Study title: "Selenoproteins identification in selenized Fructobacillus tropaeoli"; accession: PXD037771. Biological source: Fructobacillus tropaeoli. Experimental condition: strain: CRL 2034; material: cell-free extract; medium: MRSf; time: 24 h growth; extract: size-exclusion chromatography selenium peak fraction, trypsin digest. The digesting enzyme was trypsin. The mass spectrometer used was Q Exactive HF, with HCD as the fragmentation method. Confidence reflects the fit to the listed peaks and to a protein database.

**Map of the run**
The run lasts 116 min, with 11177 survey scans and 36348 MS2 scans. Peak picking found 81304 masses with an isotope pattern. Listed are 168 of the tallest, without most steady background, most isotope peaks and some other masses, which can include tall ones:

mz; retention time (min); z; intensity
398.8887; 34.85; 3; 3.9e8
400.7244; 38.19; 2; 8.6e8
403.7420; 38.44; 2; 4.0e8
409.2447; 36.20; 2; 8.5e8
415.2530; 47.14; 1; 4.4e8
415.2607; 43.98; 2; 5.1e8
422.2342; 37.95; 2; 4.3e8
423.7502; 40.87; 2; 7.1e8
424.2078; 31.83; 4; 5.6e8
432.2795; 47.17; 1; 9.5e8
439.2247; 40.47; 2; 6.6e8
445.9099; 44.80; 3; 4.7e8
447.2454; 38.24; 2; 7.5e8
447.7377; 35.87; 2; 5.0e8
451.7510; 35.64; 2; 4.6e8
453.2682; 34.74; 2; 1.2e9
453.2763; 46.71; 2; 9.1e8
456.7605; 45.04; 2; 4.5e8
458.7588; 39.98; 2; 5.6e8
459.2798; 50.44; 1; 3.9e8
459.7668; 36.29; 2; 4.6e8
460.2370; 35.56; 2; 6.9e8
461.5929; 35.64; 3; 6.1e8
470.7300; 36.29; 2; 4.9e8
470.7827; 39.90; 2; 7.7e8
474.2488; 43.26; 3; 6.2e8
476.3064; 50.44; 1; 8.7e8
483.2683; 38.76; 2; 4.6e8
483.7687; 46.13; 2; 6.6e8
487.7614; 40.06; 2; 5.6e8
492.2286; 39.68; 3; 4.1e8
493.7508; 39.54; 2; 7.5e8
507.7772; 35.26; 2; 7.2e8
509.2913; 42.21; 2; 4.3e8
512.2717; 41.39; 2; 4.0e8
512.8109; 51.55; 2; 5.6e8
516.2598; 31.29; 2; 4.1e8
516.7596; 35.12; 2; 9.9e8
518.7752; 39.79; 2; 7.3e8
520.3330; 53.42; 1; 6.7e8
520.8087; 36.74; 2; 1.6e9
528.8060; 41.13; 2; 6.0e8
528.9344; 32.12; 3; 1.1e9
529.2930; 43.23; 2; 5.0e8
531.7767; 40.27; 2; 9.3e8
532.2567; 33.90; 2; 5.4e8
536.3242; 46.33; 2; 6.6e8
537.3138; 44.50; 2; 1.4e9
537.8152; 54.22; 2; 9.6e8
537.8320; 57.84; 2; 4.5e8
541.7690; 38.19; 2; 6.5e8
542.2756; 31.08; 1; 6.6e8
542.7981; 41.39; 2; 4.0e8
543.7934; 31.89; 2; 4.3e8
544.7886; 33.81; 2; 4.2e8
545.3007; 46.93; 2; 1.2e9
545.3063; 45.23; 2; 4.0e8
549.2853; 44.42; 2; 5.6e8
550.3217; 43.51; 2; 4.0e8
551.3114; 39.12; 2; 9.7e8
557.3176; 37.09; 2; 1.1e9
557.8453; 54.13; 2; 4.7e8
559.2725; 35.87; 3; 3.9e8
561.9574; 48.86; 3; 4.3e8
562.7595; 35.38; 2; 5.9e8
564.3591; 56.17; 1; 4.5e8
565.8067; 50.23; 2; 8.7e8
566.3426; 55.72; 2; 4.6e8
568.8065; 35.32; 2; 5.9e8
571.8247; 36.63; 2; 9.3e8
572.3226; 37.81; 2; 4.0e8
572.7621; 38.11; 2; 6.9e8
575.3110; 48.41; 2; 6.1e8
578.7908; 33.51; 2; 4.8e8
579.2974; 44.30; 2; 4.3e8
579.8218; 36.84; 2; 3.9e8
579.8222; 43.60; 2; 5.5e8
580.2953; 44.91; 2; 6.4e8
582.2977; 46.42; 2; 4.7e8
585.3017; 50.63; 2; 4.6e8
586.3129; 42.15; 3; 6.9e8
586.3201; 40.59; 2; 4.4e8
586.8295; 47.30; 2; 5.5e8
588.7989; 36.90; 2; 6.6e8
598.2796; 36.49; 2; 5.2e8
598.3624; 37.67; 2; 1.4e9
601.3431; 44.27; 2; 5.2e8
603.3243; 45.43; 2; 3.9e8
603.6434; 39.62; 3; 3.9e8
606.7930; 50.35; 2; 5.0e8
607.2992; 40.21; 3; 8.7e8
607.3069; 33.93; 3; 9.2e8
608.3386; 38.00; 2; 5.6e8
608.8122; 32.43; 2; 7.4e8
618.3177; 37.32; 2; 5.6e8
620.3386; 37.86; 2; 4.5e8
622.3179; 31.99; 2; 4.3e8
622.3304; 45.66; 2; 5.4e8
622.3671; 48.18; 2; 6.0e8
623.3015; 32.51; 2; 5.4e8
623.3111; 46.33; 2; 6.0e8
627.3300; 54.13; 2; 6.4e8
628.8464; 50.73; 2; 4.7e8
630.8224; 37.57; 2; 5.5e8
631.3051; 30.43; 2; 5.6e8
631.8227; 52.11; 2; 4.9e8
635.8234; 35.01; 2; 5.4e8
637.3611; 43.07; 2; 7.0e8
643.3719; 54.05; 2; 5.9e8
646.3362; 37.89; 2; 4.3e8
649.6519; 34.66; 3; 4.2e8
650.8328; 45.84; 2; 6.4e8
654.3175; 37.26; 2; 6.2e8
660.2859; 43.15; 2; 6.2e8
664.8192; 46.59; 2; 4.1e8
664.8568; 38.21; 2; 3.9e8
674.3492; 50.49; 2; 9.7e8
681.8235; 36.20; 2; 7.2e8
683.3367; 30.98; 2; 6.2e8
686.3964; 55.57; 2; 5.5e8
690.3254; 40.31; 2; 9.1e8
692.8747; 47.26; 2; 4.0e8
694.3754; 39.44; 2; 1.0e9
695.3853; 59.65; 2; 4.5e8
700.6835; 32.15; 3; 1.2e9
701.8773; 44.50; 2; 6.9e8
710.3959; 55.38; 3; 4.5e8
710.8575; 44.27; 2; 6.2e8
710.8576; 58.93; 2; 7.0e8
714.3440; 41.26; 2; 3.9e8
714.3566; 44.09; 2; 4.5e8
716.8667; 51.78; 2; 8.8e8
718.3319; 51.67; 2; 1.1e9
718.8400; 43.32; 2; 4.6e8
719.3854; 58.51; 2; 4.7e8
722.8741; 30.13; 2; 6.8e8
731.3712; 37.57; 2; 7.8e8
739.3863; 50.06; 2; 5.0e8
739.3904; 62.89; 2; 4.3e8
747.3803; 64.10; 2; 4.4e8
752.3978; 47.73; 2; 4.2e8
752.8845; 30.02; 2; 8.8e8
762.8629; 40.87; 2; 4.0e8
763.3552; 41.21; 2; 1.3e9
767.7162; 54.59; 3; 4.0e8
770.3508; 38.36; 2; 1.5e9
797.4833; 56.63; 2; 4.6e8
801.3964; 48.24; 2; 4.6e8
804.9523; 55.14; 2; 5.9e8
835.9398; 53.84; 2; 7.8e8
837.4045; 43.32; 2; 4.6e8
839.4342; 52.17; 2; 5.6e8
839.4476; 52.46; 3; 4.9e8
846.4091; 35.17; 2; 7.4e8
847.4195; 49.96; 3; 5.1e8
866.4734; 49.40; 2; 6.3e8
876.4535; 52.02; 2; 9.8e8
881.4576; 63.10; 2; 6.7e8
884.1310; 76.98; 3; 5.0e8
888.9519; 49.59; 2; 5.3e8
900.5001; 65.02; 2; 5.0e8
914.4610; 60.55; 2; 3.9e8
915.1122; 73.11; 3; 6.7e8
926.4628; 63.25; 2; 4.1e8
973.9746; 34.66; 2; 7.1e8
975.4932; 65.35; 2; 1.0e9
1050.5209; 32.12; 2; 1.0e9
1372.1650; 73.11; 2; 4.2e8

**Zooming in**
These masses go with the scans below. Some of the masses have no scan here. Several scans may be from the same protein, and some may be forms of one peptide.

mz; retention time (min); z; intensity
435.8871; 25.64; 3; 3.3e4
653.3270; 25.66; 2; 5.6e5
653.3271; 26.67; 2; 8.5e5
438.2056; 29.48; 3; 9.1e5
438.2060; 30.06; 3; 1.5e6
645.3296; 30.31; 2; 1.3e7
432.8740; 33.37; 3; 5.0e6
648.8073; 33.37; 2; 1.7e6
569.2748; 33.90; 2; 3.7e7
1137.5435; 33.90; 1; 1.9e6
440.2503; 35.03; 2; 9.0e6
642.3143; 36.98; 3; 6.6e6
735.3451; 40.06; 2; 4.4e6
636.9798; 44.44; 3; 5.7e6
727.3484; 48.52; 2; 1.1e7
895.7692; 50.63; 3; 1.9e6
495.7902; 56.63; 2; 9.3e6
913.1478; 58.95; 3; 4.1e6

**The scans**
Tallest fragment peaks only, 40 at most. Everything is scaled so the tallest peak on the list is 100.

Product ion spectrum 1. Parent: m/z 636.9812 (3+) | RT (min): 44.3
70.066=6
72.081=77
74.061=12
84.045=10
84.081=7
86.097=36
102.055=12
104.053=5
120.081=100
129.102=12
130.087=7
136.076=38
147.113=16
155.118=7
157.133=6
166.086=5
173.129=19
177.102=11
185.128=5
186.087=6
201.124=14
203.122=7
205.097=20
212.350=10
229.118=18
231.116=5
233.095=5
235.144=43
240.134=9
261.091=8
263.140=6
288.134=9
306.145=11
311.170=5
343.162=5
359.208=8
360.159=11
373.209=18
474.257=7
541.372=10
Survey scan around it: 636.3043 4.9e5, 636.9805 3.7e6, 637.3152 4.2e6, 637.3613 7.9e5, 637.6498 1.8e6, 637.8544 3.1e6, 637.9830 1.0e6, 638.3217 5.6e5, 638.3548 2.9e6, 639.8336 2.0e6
Possible peptides:
  FGTVEMVEVADEKTPEK, 90%
Protein: Ribosomal RNA large subunit methyltransferase H (rlmH, A0A3F3HAW4)
Peak assignments: 147.113 -> y1 +K, 74.061 -> y1^2+, 373.209 -> y3 +PE, 474.257 -> y4 +T, 205.097 -> b2 +FG, 306.145 -> b3 +T, 129.102 -> y1-H2O, 130.087 -> y1-NH3, 229.118 -> y4-NH3^2+, 288.134 -> b3-H2O, 177.102 -> a2, 173.129 -> int TV-CO, 201.124 -> int TV, 203.122 -> int MV-CO, 231.116 -> int MV, 233.095 -> int EM-CO, 261.091 -> int EM, 360.159 -> int VEM, 70.066 -> imm P, 72.081 -> imm V, 84.045 -> imm E-H2O, 84.081 -> imm K-NH3, 102.055 -> imm E, 104.053 -> imm M, 120.081 -> imm F

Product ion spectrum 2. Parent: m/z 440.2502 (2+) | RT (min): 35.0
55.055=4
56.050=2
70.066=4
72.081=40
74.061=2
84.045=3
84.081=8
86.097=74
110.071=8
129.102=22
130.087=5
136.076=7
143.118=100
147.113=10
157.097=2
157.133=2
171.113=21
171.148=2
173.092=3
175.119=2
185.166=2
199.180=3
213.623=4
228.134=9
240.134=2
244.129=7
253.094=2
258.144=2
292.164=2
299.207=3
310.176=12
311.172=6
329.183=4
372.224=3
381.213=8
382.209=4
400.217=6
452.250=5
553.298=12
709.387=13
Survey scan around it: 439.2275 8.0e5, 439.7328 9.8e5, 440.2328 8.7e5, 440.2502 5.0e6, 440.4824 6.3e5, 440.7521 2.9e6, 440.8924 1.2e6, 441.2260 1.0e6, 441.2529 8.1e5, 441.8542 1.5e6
Possible peptides: no confident match

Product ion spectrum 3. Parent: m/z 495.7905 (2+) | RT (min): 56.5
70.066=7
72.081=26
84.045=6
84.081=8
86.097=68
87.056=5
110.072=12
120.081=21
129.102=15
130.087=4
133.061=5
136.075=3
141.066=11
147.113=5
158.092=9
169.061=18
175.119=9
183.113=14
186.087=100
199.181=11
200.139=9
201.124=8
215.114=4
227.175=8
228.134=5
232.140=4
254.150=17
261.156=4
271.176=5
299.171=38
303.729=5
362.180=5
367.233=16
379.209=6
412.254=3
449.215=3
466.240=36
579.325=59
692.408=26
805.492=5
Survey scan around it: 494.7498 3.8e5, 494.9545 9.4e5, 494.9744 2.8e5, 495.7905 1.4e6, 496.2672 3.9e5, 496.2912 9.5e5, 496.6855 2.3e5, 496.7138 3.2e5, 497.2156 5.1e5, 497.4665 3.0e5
Possible peptides:
  ANLLLSFGR, 99%
Protein: Ribosomal RNA large subunit methyltransferase H (rlmH, A0A3F3HAW4)
Peak assignments: 175.119 -> y1 +R, 232.140 -> y2 +G, 379.209 -> y3 +F, 466.240 -> y4 +S, 579.325 -> y5 +L, 692.408 -> y6 +L, 805.492 -> y7 +L, 186.087 -> b2 +AN, 299.171 -> b3 +L, 412.254 -> b4 +L, 215.114 -> y2-NH3, 362.180 -> y3-NH3, 449.215 -> y4-NH3, 169.061 -> b2-NH3, 158.092 -> a2, 271.176 -> a3, 183.113 -> int LS-H2O, 199.181 -> int LL-CO, 200.139 -> int NL-CO, 201.124 -> int LS, 227.175 -> int LL, 228.134 -> int NL, 86.097 -> imm L/I, 87.056 -> imm N, 120.081 -> imm F

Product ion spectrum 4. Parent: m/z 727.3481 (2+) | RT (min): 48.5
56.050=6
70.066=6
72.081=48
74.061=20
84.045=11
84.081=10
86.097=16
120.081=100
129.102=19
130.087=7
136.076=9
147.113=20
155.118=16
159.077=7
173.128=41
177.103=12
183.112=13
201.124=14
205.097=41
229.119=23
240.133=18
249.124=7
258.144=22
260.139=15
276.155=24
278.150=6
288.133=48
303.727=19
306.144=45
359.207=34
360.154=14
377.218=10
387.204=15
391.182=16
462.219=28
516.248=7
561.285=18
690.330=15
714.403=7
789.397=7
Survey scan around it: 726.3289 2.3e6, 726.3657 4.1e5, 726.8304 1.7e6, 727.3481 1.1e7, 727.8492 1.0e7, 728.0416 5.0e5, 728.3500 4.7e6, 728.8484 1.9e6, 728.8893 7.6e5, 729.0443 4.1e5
Against scan 1, this peptide measures about 455.24 Da lighter. Shared peaks include that scan's b2, b3 and y1.
Possible peptides:
  FGTVEMVEVADEK, 99%
Protein: Ribosomal RNA large subunit methyltransferase H (rlmH, A0A3F3HAW4)
Peak assignments: 147.113 -> y1 +K, 276.155 -> y2 +E, 391.182 -> y3 +D, 462.219 -> y4 +A, 561.285 -> y5 +V, 690.330 -> y6 +E, 789.397 -> y7 +V, 205.097 -> b2 +FG, 306.144 -> b3 +T, 129.102 -> y1-H2O, 130.087 -> y1-NH3, 258.144 -> y2-H2O, 288.133 -> b3-H2O, 387.204 -> b4-H2O, 516.248 -> b5-H2O, 177.103 -> a2, 278.150 -> a3, 159.077 -> int GT, 173.128 -> int TV-CO, 183.112 -> int TV-H2O, 201.124 -> int TV, 229.119 -> int VE, 72.081 -> imm V, 74.061 -> imm T, 84.045 -> imm E-H2O, 84.081 -> imm K-NH3, 120.081 -> imm F

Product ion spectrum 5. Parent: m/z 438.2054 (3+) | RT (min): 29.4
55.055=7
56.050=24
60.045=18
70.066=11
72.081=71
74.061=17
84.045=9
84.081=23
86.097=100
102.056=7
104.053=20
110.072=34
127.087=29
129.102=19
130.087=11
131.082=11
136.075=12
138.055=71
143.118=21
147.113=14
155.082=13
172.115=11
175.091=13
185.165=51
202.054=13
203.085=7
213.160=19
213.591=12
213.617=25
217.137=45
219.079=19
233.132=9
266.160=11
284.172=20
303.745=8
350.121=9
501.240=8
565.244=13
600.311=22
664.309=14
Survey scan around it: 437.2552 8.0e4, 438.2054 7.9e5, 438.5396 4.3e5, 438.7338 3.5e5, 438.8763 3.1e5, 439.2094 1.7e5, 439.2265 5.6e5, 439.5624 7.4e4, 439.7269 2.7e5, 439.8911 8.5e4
Possible peptides:
  AM[Oxidation]MISAGSTYHK, 70%
  AMM[Oxidation]ISAGSTYHK, 20%
Positional isomers that this scan does not fully resolve.
Protein: Ribosomal RNA large subunit methyltransferase H (rlmH, A0A3F3HAW4)
Peak assignments for the first candidate: 147.113 -> y1 +K, 74.061 -> y1^2+, 284.172 -> y2 +H, 219.079 -> b2 +AM[Oxidation], 350.121 -> b3 +M, 129.102 -> y1-H2O, 130.087 -> y1-NH3, 266.160 -> y2-H2O, 155.082 -> b2-CH4SO, 60.045 -> imm S, 84.081 -> imm K-NH3, 86.097 -> imm L/I, 104.053 -> imm M, 110.072 -> imm H, 136.075 -> imm Y

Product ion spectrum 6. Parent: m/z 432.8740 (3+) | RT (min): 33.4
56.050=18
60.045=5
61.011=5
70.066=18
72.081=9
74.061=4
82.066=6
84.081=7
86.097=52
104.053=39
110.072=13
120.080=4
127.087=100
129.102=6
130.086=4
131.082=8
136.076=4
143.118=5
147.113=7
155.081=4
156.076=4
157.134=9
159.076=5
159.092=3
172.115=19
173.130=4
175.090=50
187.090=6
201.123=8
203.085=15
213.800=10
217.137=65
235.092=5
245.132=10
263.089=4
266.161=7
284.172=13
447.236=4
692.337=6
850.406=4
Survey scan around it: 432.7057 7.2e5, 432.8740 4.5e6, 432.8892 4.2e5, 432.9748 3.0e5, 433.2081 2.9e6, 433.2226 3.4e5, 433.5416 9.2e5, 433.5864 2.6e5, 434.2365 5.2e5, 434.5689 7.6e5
Possible peptides:
  AMMISAGSTYHK, 99%
Protein: Ribosomal RNA large subunit methyltransferase H (rlmH, A0A3F3HAW4)
Peak assignments: 147.113 -> y1 +K, 74.061 -> y1^2+, 284.172 -> y2 +H, 447.236 -> y3 +Y, 692.337 -> y6 +GST, 850.406 -> y8 +SA, 203.085 -> b2 +AM, 129.102 -> y1-H2O, 130.086 -> y1-NH3, 266.161 -> y2-H2O, 175.090 -> a2, 60.045 -> imm S, 84.081 -> imm K-NH3, 86.097 -> imm L/I, 104.053 -> imm M, 110.072 -> imm H, 136.076 -> imm Y

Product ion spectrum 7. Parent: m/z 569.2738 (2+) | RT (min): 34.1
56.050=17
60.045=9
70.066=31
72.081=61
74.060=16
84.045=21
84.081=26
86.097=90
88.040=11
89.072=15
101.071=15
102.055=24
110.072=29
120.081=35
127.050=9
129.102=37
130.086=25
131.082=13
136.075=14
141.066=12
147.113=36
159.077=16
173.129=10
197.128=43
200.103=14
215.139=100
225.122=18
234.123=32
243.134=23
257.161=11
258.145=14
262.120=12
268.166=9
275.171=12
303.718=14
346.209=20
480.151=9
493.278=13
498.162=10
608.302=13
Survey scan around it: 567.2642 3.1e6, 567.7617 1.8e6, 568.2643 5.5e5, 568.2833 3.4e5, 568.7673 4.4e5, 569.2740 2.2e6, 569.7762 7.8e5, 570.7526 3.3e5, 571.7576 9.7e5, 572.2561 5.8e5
Possible peptides:
  ELASEDFAQK, 99%
Protein: Ribosomal RNA large subunit methyltransferase H (rlmH, A0A3F3HAW4)
Peak assignments: 147.113 -> y1 +K, 275.171 -> y2 +Q, 346.209 -> y3 +A, 493.278 -> y4 +F, 608.302 -> y5 +D, 243.134 -> b2 +EL, 129.102 -> y1-H2O, 130.086 -> y1-NH3, 257.161 -> y2-H2O, 258.145 -> y2-NH3, 225.122 -> b2-H2O, 102.055 -> a1, 215.139 -> a2, 131.082 -> int AS-CO, 141.066 -> int AS-H2O, 159.077 -> int AS, 200.103 -> int AQ, 60.045 -> imm S, 84.045 -> imm E-H2O, 84.081 -> imm K-NH3, 86.097 -> imm L/I, 88.040 -> imm D, 101.071 -> imm Q, 120.081 -> imm F

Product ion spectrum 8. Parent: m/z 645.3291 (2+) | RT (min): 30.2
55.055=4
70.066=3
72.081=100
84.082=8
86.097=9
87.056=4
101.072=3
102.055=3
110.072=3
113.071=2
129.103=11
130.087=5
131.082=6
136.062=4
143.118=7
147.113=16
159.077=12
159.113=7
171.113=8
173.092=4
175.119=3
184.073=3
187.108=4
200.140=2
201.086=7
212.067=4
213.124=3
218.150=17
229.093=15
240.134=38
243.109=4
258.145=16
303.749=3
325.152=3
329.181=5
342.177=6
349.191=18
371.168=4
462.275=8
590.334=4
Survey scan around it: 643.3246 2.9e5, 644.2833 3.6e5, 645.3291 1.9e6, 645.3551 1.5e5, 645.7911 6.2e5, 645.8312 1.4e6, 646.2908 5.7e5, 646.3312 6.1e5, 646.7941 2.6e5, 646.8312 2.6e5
Possible peptides:
  ASVAENQQIMAK, 99%
Protein: Ribosomal RNA large subunit methyltransferase H (rlmH, A0A3F3HAW4)
Peak assignments: 147.113 -> y1 +K, 218.150 -> y2 +A, 349.191 -> y3 +M, 462.275 -> y4 +I, 590.334 -> y5 +Q, 159.077 -> b2 +AS, 258.145 -> b3 +V, 329.181 -> b4 +A, 129.103 -> y1-H2O, 130.087 -> y1-NH3, 200.140 -> y2-H2O, 240.134 -> b3-H2O, 131.082 -> a2, 143.118 -> int VA-CO, 159.113 -> int SV-CO, 171.113 -> int VA, 173.092 -> int AE-CO, 187.108 -> int SV, 201.086 -> int AE, 243.109 -> int NQ, 371.168 -> int NQQ, 72.081 -> imm V, 84.082 -> imm K-NH3, 86.097 -> imm L/I, 87.056 -> imm N, 101.072 -> imm Q, 102.055 -> imm E

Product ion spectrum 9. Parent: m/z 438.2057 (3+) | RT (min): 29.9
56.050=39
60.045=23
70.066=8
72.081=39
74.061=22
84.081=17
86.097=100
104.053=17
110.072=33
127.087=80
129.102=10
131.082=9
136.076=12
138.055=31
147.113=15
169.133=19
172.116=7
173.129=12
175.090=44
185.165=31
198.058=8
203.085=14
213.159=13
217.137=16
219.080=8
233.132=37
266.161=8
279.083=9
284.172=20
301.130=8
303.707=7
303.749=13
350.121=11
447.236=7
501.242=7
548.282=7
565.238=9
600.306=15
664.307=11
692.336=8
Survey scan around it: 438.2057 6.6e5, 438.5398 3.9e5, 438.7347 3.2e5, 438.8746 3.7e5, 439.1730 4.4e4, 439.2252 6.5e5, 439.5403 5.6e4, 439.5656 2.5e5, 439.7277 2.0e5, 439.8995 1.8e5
Relative to scan 6, the neutral mass is about 16.00 Da heavier. The peaks in common include scan 6's b2, y1, y1^2+, y2, y3 and y6.
Possible peptides:
  AMM[Oxidation]ISAGSTYHK, 90%
  AM[Oxidation]MISAGSTYHK, 10%
Positional isomers that this scan does not fully resolve.
Protein: Ribosomal RNA large subunit methyltransferase H (rlmH, A0A3F3HAW4)
Peak assignments for the first candidate: 147.113 -> y1 +K, 74.061 -> y1^2+, 284.172 -> y2 +H, 447.236 -> y3 +Y, 548.282 -> y4 +T, 692.336 -> y6 +GS, 203.085 -> b2 +AM, 350.121 -> b3 +M[Oxidation], 129.102 -> y1-H2O, 266.161 -> y2-H2O, 175.090 -> a2, 60.045 -> imm S, 84.081 -> imm K-NH3, 86.097 -> imm L/I, 104.053 -> imm M, 110.072 -> imm H, 136.076 -> imm Y

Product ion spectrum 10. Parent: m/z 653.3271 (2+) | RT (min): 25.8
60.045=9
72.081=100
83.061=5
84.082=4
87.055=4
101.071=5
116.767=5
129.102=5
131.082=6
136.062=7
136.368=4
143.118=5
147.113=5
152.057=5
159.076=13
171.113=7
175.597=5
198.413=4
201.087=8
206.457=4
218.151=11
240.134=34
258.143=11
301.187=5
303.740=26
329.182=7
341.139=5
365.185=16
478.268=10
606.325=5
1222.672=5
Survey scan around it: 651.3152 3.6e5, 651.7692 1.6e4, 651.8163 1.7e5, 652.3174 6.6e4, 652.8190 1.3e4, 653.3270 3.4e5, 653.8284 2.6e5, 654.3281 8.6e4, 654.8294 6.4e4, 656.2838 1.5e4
Against scan 8, this peptide measures about 16.00 Da heavier. Shared peaks include scan 8's b2, b3, b4, y1 and y2. Moved by the same mass: scan 8's y3 to 365.185, y4 to 478.268, y5 to 606.325.
Possible peptides:
  ASVAENQQIM[Oxidation]AK, 99%
Protein: Ribosomal RNA large subunit methyltransferase H (rlmH, A0A3F3HAW4)
Peak assignments: 147.113 -> y1 +K, 218.151 -> y2 +A, 365.185 -> y3 +M[Oxidation], 478.268 -> y4 +I, 606.325 -> y5 +Q, 159.076 -> b2 +AS, 258.143 -> b3 +V, 329.182 -> b4 +A, 129.102 -> y1-H2O, 240.134 -> b3-H2O, 131.082 -> a2, 301.187 -> a4, 143.118 -> int VA-CO, 171.113 -> int VA, 201.087 -> int AE, 60.045 -> imm S, 72.081 -> imm V, 84.082 -> imm K-NH3, 87.055 -> imm N, 101.071 -> imm Q

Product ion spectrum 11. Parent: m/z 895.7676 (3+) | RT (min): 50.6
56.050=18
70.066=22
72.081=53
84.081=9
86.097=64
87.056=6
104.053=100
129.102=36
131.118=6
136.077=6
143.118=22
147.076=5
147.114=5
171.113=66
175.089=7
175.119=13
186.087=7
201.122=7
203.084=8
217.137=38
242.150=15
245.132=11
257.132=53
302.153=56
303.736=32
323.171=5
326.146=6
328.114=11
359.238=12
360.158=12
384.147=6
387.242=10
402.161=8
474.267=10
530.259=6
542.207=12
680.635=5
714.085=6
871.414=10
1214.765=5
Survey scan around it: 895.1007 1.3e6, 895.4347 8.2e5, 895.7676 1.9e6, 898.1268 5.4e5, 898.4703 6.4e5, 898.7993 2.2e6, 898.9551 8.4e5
Possible peptides: none found

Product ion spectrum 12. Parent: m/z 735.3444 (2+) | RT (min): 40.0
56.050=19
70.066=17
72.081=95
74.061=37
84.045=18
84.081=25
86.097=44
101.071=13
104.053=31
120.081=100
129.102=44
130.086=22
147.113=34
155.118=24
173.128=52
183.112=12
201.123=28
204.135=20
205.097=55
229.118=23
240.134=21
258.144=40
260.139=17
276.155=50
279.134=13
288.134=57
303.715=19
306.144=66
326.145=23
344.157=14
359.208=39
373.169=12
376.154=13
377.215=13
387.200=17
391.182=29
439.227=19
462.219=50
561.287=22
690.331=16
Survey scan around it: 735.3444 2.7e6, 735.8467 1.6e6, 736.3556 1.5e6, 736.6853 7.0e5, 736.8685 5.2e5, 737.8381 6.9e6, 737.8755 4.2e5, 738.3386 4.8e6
Compared with scan 4, the neutral mass is about 15.99 Da heavier. The peaks in common include scan 4's b2, b3, y1, y2, y3, y4, y5 and y6.
Possible peptides:
  FGTVEM[Oxidation]VEVADEK, 99%
Protein: Ribosomal RNA large subunit methyltransferase H (rlmH, A0A3F3HAW4)
Peak assignments: 147.113 -> y1 +K, 276.155 -> y2 +E, 391.182 -> y3 +D, 462.219 -> y4 +A, 561.287 -> y5 +V, 690.331 -> y6 +E, 205.097 -> b2 +FG, 306.144 -> b3 +T, 129.102 -> y1-H2O, 130.086 -> y1-NH3, 258.144 -> y2-H2O, 373.169 -> y3-H2O, 288.134 -> b3-H2O, 387.200 -> b4-H2O, 173.128 -> int TV-CO, 183.112 -> int TV-H2O, 201.123 -> int TV, 229.118 -> int VE, 376.154 -> int VEM[Oxidation], 72.081 -> imm V, 74.061 -> imm T, 84.045 -> imm E-H2O, 84.081 -> imm K-NH3, 104.053 -> imm M, 120.081 -> imm F

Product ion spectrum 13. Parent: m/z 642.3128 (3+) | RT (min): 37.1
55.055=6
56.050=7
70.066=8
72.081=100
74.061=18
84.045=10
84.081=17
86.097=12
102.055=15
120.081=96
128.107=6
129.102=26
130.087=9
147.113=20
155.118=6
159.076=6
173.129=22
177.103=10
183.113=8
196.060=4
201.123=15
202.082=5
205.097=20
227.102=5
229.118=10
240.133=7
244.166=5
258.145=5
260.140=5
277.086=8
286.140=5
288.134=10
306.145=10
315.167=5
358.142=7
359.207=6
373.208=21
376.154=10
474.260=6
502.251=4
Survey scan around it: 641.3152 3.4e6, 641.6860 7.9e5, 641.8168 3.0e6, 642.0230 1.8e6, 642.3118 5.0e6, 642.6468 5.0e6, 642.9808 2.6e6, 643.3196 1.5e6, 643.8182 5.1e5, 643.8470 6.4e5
Against scan 1, the neutral mass is about 15.99 Da heavier. Shared peaks include that scan's b2, b3, y1, y1^2+, y3 and y4.
Possible peptides:
  FGTVEM[Oxidation]VEVADEKTPEK, 90%
Protein: Ribosomal RNA large subunit methyltransferase H (rlmH, A0A3F3HAW4)
Peak assignments: 147.113 -> y1 +K, 74.061 -> y1^2+, 373.208 -> y3 +PE, 474.260 -> y4 +T, 205.097 -> b2 +FG, 306.145 -> b3 +T, 129.102 -> y1-H2O, 130.087 -> y1-NH3, 258.145 -> y2-H2O, 229.118 -> y4-NH3^2+, 288.134 -> b3-H2O, 177.103 -> a2, 159.076 -> int GT, 173.129 -> int TV-CO, 183.113 -> int TV-H2O, 201.123 -> int TV, 227.102 -> int PE, 277.086 -> int EM[Oxidation], 286.140 -> int VAD, 358.142 -> int VEM[Oxidation]-H2O, 376.154 -> int VEM[Oxidation], 70.066 -> imm P, 72.081 -> imm V, 84.045 -> imm E-H2O, 84.081 -> imm K-NH3, 102.055 -> imm E, 120.081 -> imm F

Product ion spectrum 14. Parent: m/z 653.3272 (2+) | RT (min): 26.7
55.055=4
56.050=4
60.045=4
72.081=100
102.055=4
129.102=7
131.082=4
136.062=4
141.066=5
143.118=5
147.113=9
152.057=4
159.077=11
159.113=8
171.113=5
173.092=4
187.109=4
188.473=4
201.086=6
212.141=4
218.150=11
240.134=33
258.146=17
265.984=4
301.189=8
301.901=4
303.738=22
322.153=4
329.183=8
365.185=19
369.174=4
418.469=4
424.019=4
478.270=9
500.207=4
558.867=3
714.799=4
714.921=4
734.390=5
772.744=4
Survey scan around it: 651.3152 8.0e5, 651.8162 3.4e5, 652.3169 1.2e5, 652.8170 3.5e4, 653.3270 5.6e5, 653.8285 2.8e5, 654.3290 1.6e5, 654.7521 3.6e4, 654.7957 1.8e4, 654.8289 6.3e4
Same precursor as scan 10. Shared peaks include scan 10's b2, b3, b4, y1, y2, y3 and y4.
Possible peptides:
  ASVAENQQIM[Oxidation]AK, 99%
Protein: Ribosomal RNA large subunit methyltransferase H (rlmH, A0A3F3HAW4)
Peak assignments: 147.113 -> y1 +K, 218.150 -> y2 +A, 365.185 -> y3 +M[Oxidation], 478.270 -> y4 +I, 734.390 -> y6 +QQ, 159.077 -> b2 +AS, 258.146 -> b3 +V, 329.183 -> b4 +A, 129.102 -> y1-H2O, 141.066 -> b2-H2O, 240.134 -> b3-H2O, 131.082 -> a2, 301.189 -> a4, 143.118 -> int VA-CO, 159.113 -> int SV-CO, 171.113 -> int VA, 173.092 -> int AE-CO, 187.109 -> int SV, 201.086 -> int AE, 500.207 -> int ENQQ, 60.045 -> imm S, 72.081 -> imm V, 102.055 -> imm E

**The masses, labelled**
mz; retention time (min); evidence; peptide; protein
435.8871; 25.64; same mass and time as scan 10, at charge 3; ASVAENQQIM[Oxidation]AK; rlmH
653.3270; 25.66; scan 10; ASVAENQQIM[Oxidation]AK; rlmH
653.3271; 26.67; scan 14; ASVAENQQIM[Oxidation]AK; rlmH
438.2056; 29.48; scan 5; AM[Oxidation]MISAGSTYHK (site uncertain); rlmH
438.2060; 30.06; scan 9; AMM[Oxidation]ISAGSTYHK (site uncertain); rlmH
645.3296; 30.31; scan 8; ASVAENQQIMAK; rlmH
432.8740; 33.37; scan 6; AMMISAGSTYHK; rlmH
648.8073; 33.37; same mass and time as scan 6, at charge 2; AMMISAGSTYHK; rlmH
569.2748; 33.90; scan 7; ELASEDFAQK; rlmH
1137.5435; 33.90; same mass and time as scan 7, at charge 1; ELASEDFAQK; rlmH
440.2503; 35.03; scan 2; not assigned; -
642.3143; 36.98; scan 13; FGTVEM[Oxidation]VEVADEKTPEK; rlmH
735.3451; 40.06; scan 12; FGTVEM[Oxidation]VEVADEK; rlmH
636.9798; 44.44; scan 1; FGTVEMVEVADEKTPEK; rlmH
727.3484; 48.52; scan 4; FGTVEMVEVADEK; rlmH
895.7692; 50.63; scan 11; not assigned; -
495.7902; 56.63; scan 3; ANLLLSFGR; rlmH
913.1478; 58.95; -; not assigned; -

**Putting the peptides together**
- Scans 1, 3, 4, 5, 6, 7, 8, 9, 10, 12, 13 and 14: 6 peptides of Ribosomal RNA large subunit methyltransferase H (rlmH, A0A3F3HAW4). These scans cover residues 30-58, 82-91, 121-129 and 148-159 of its 159 residues.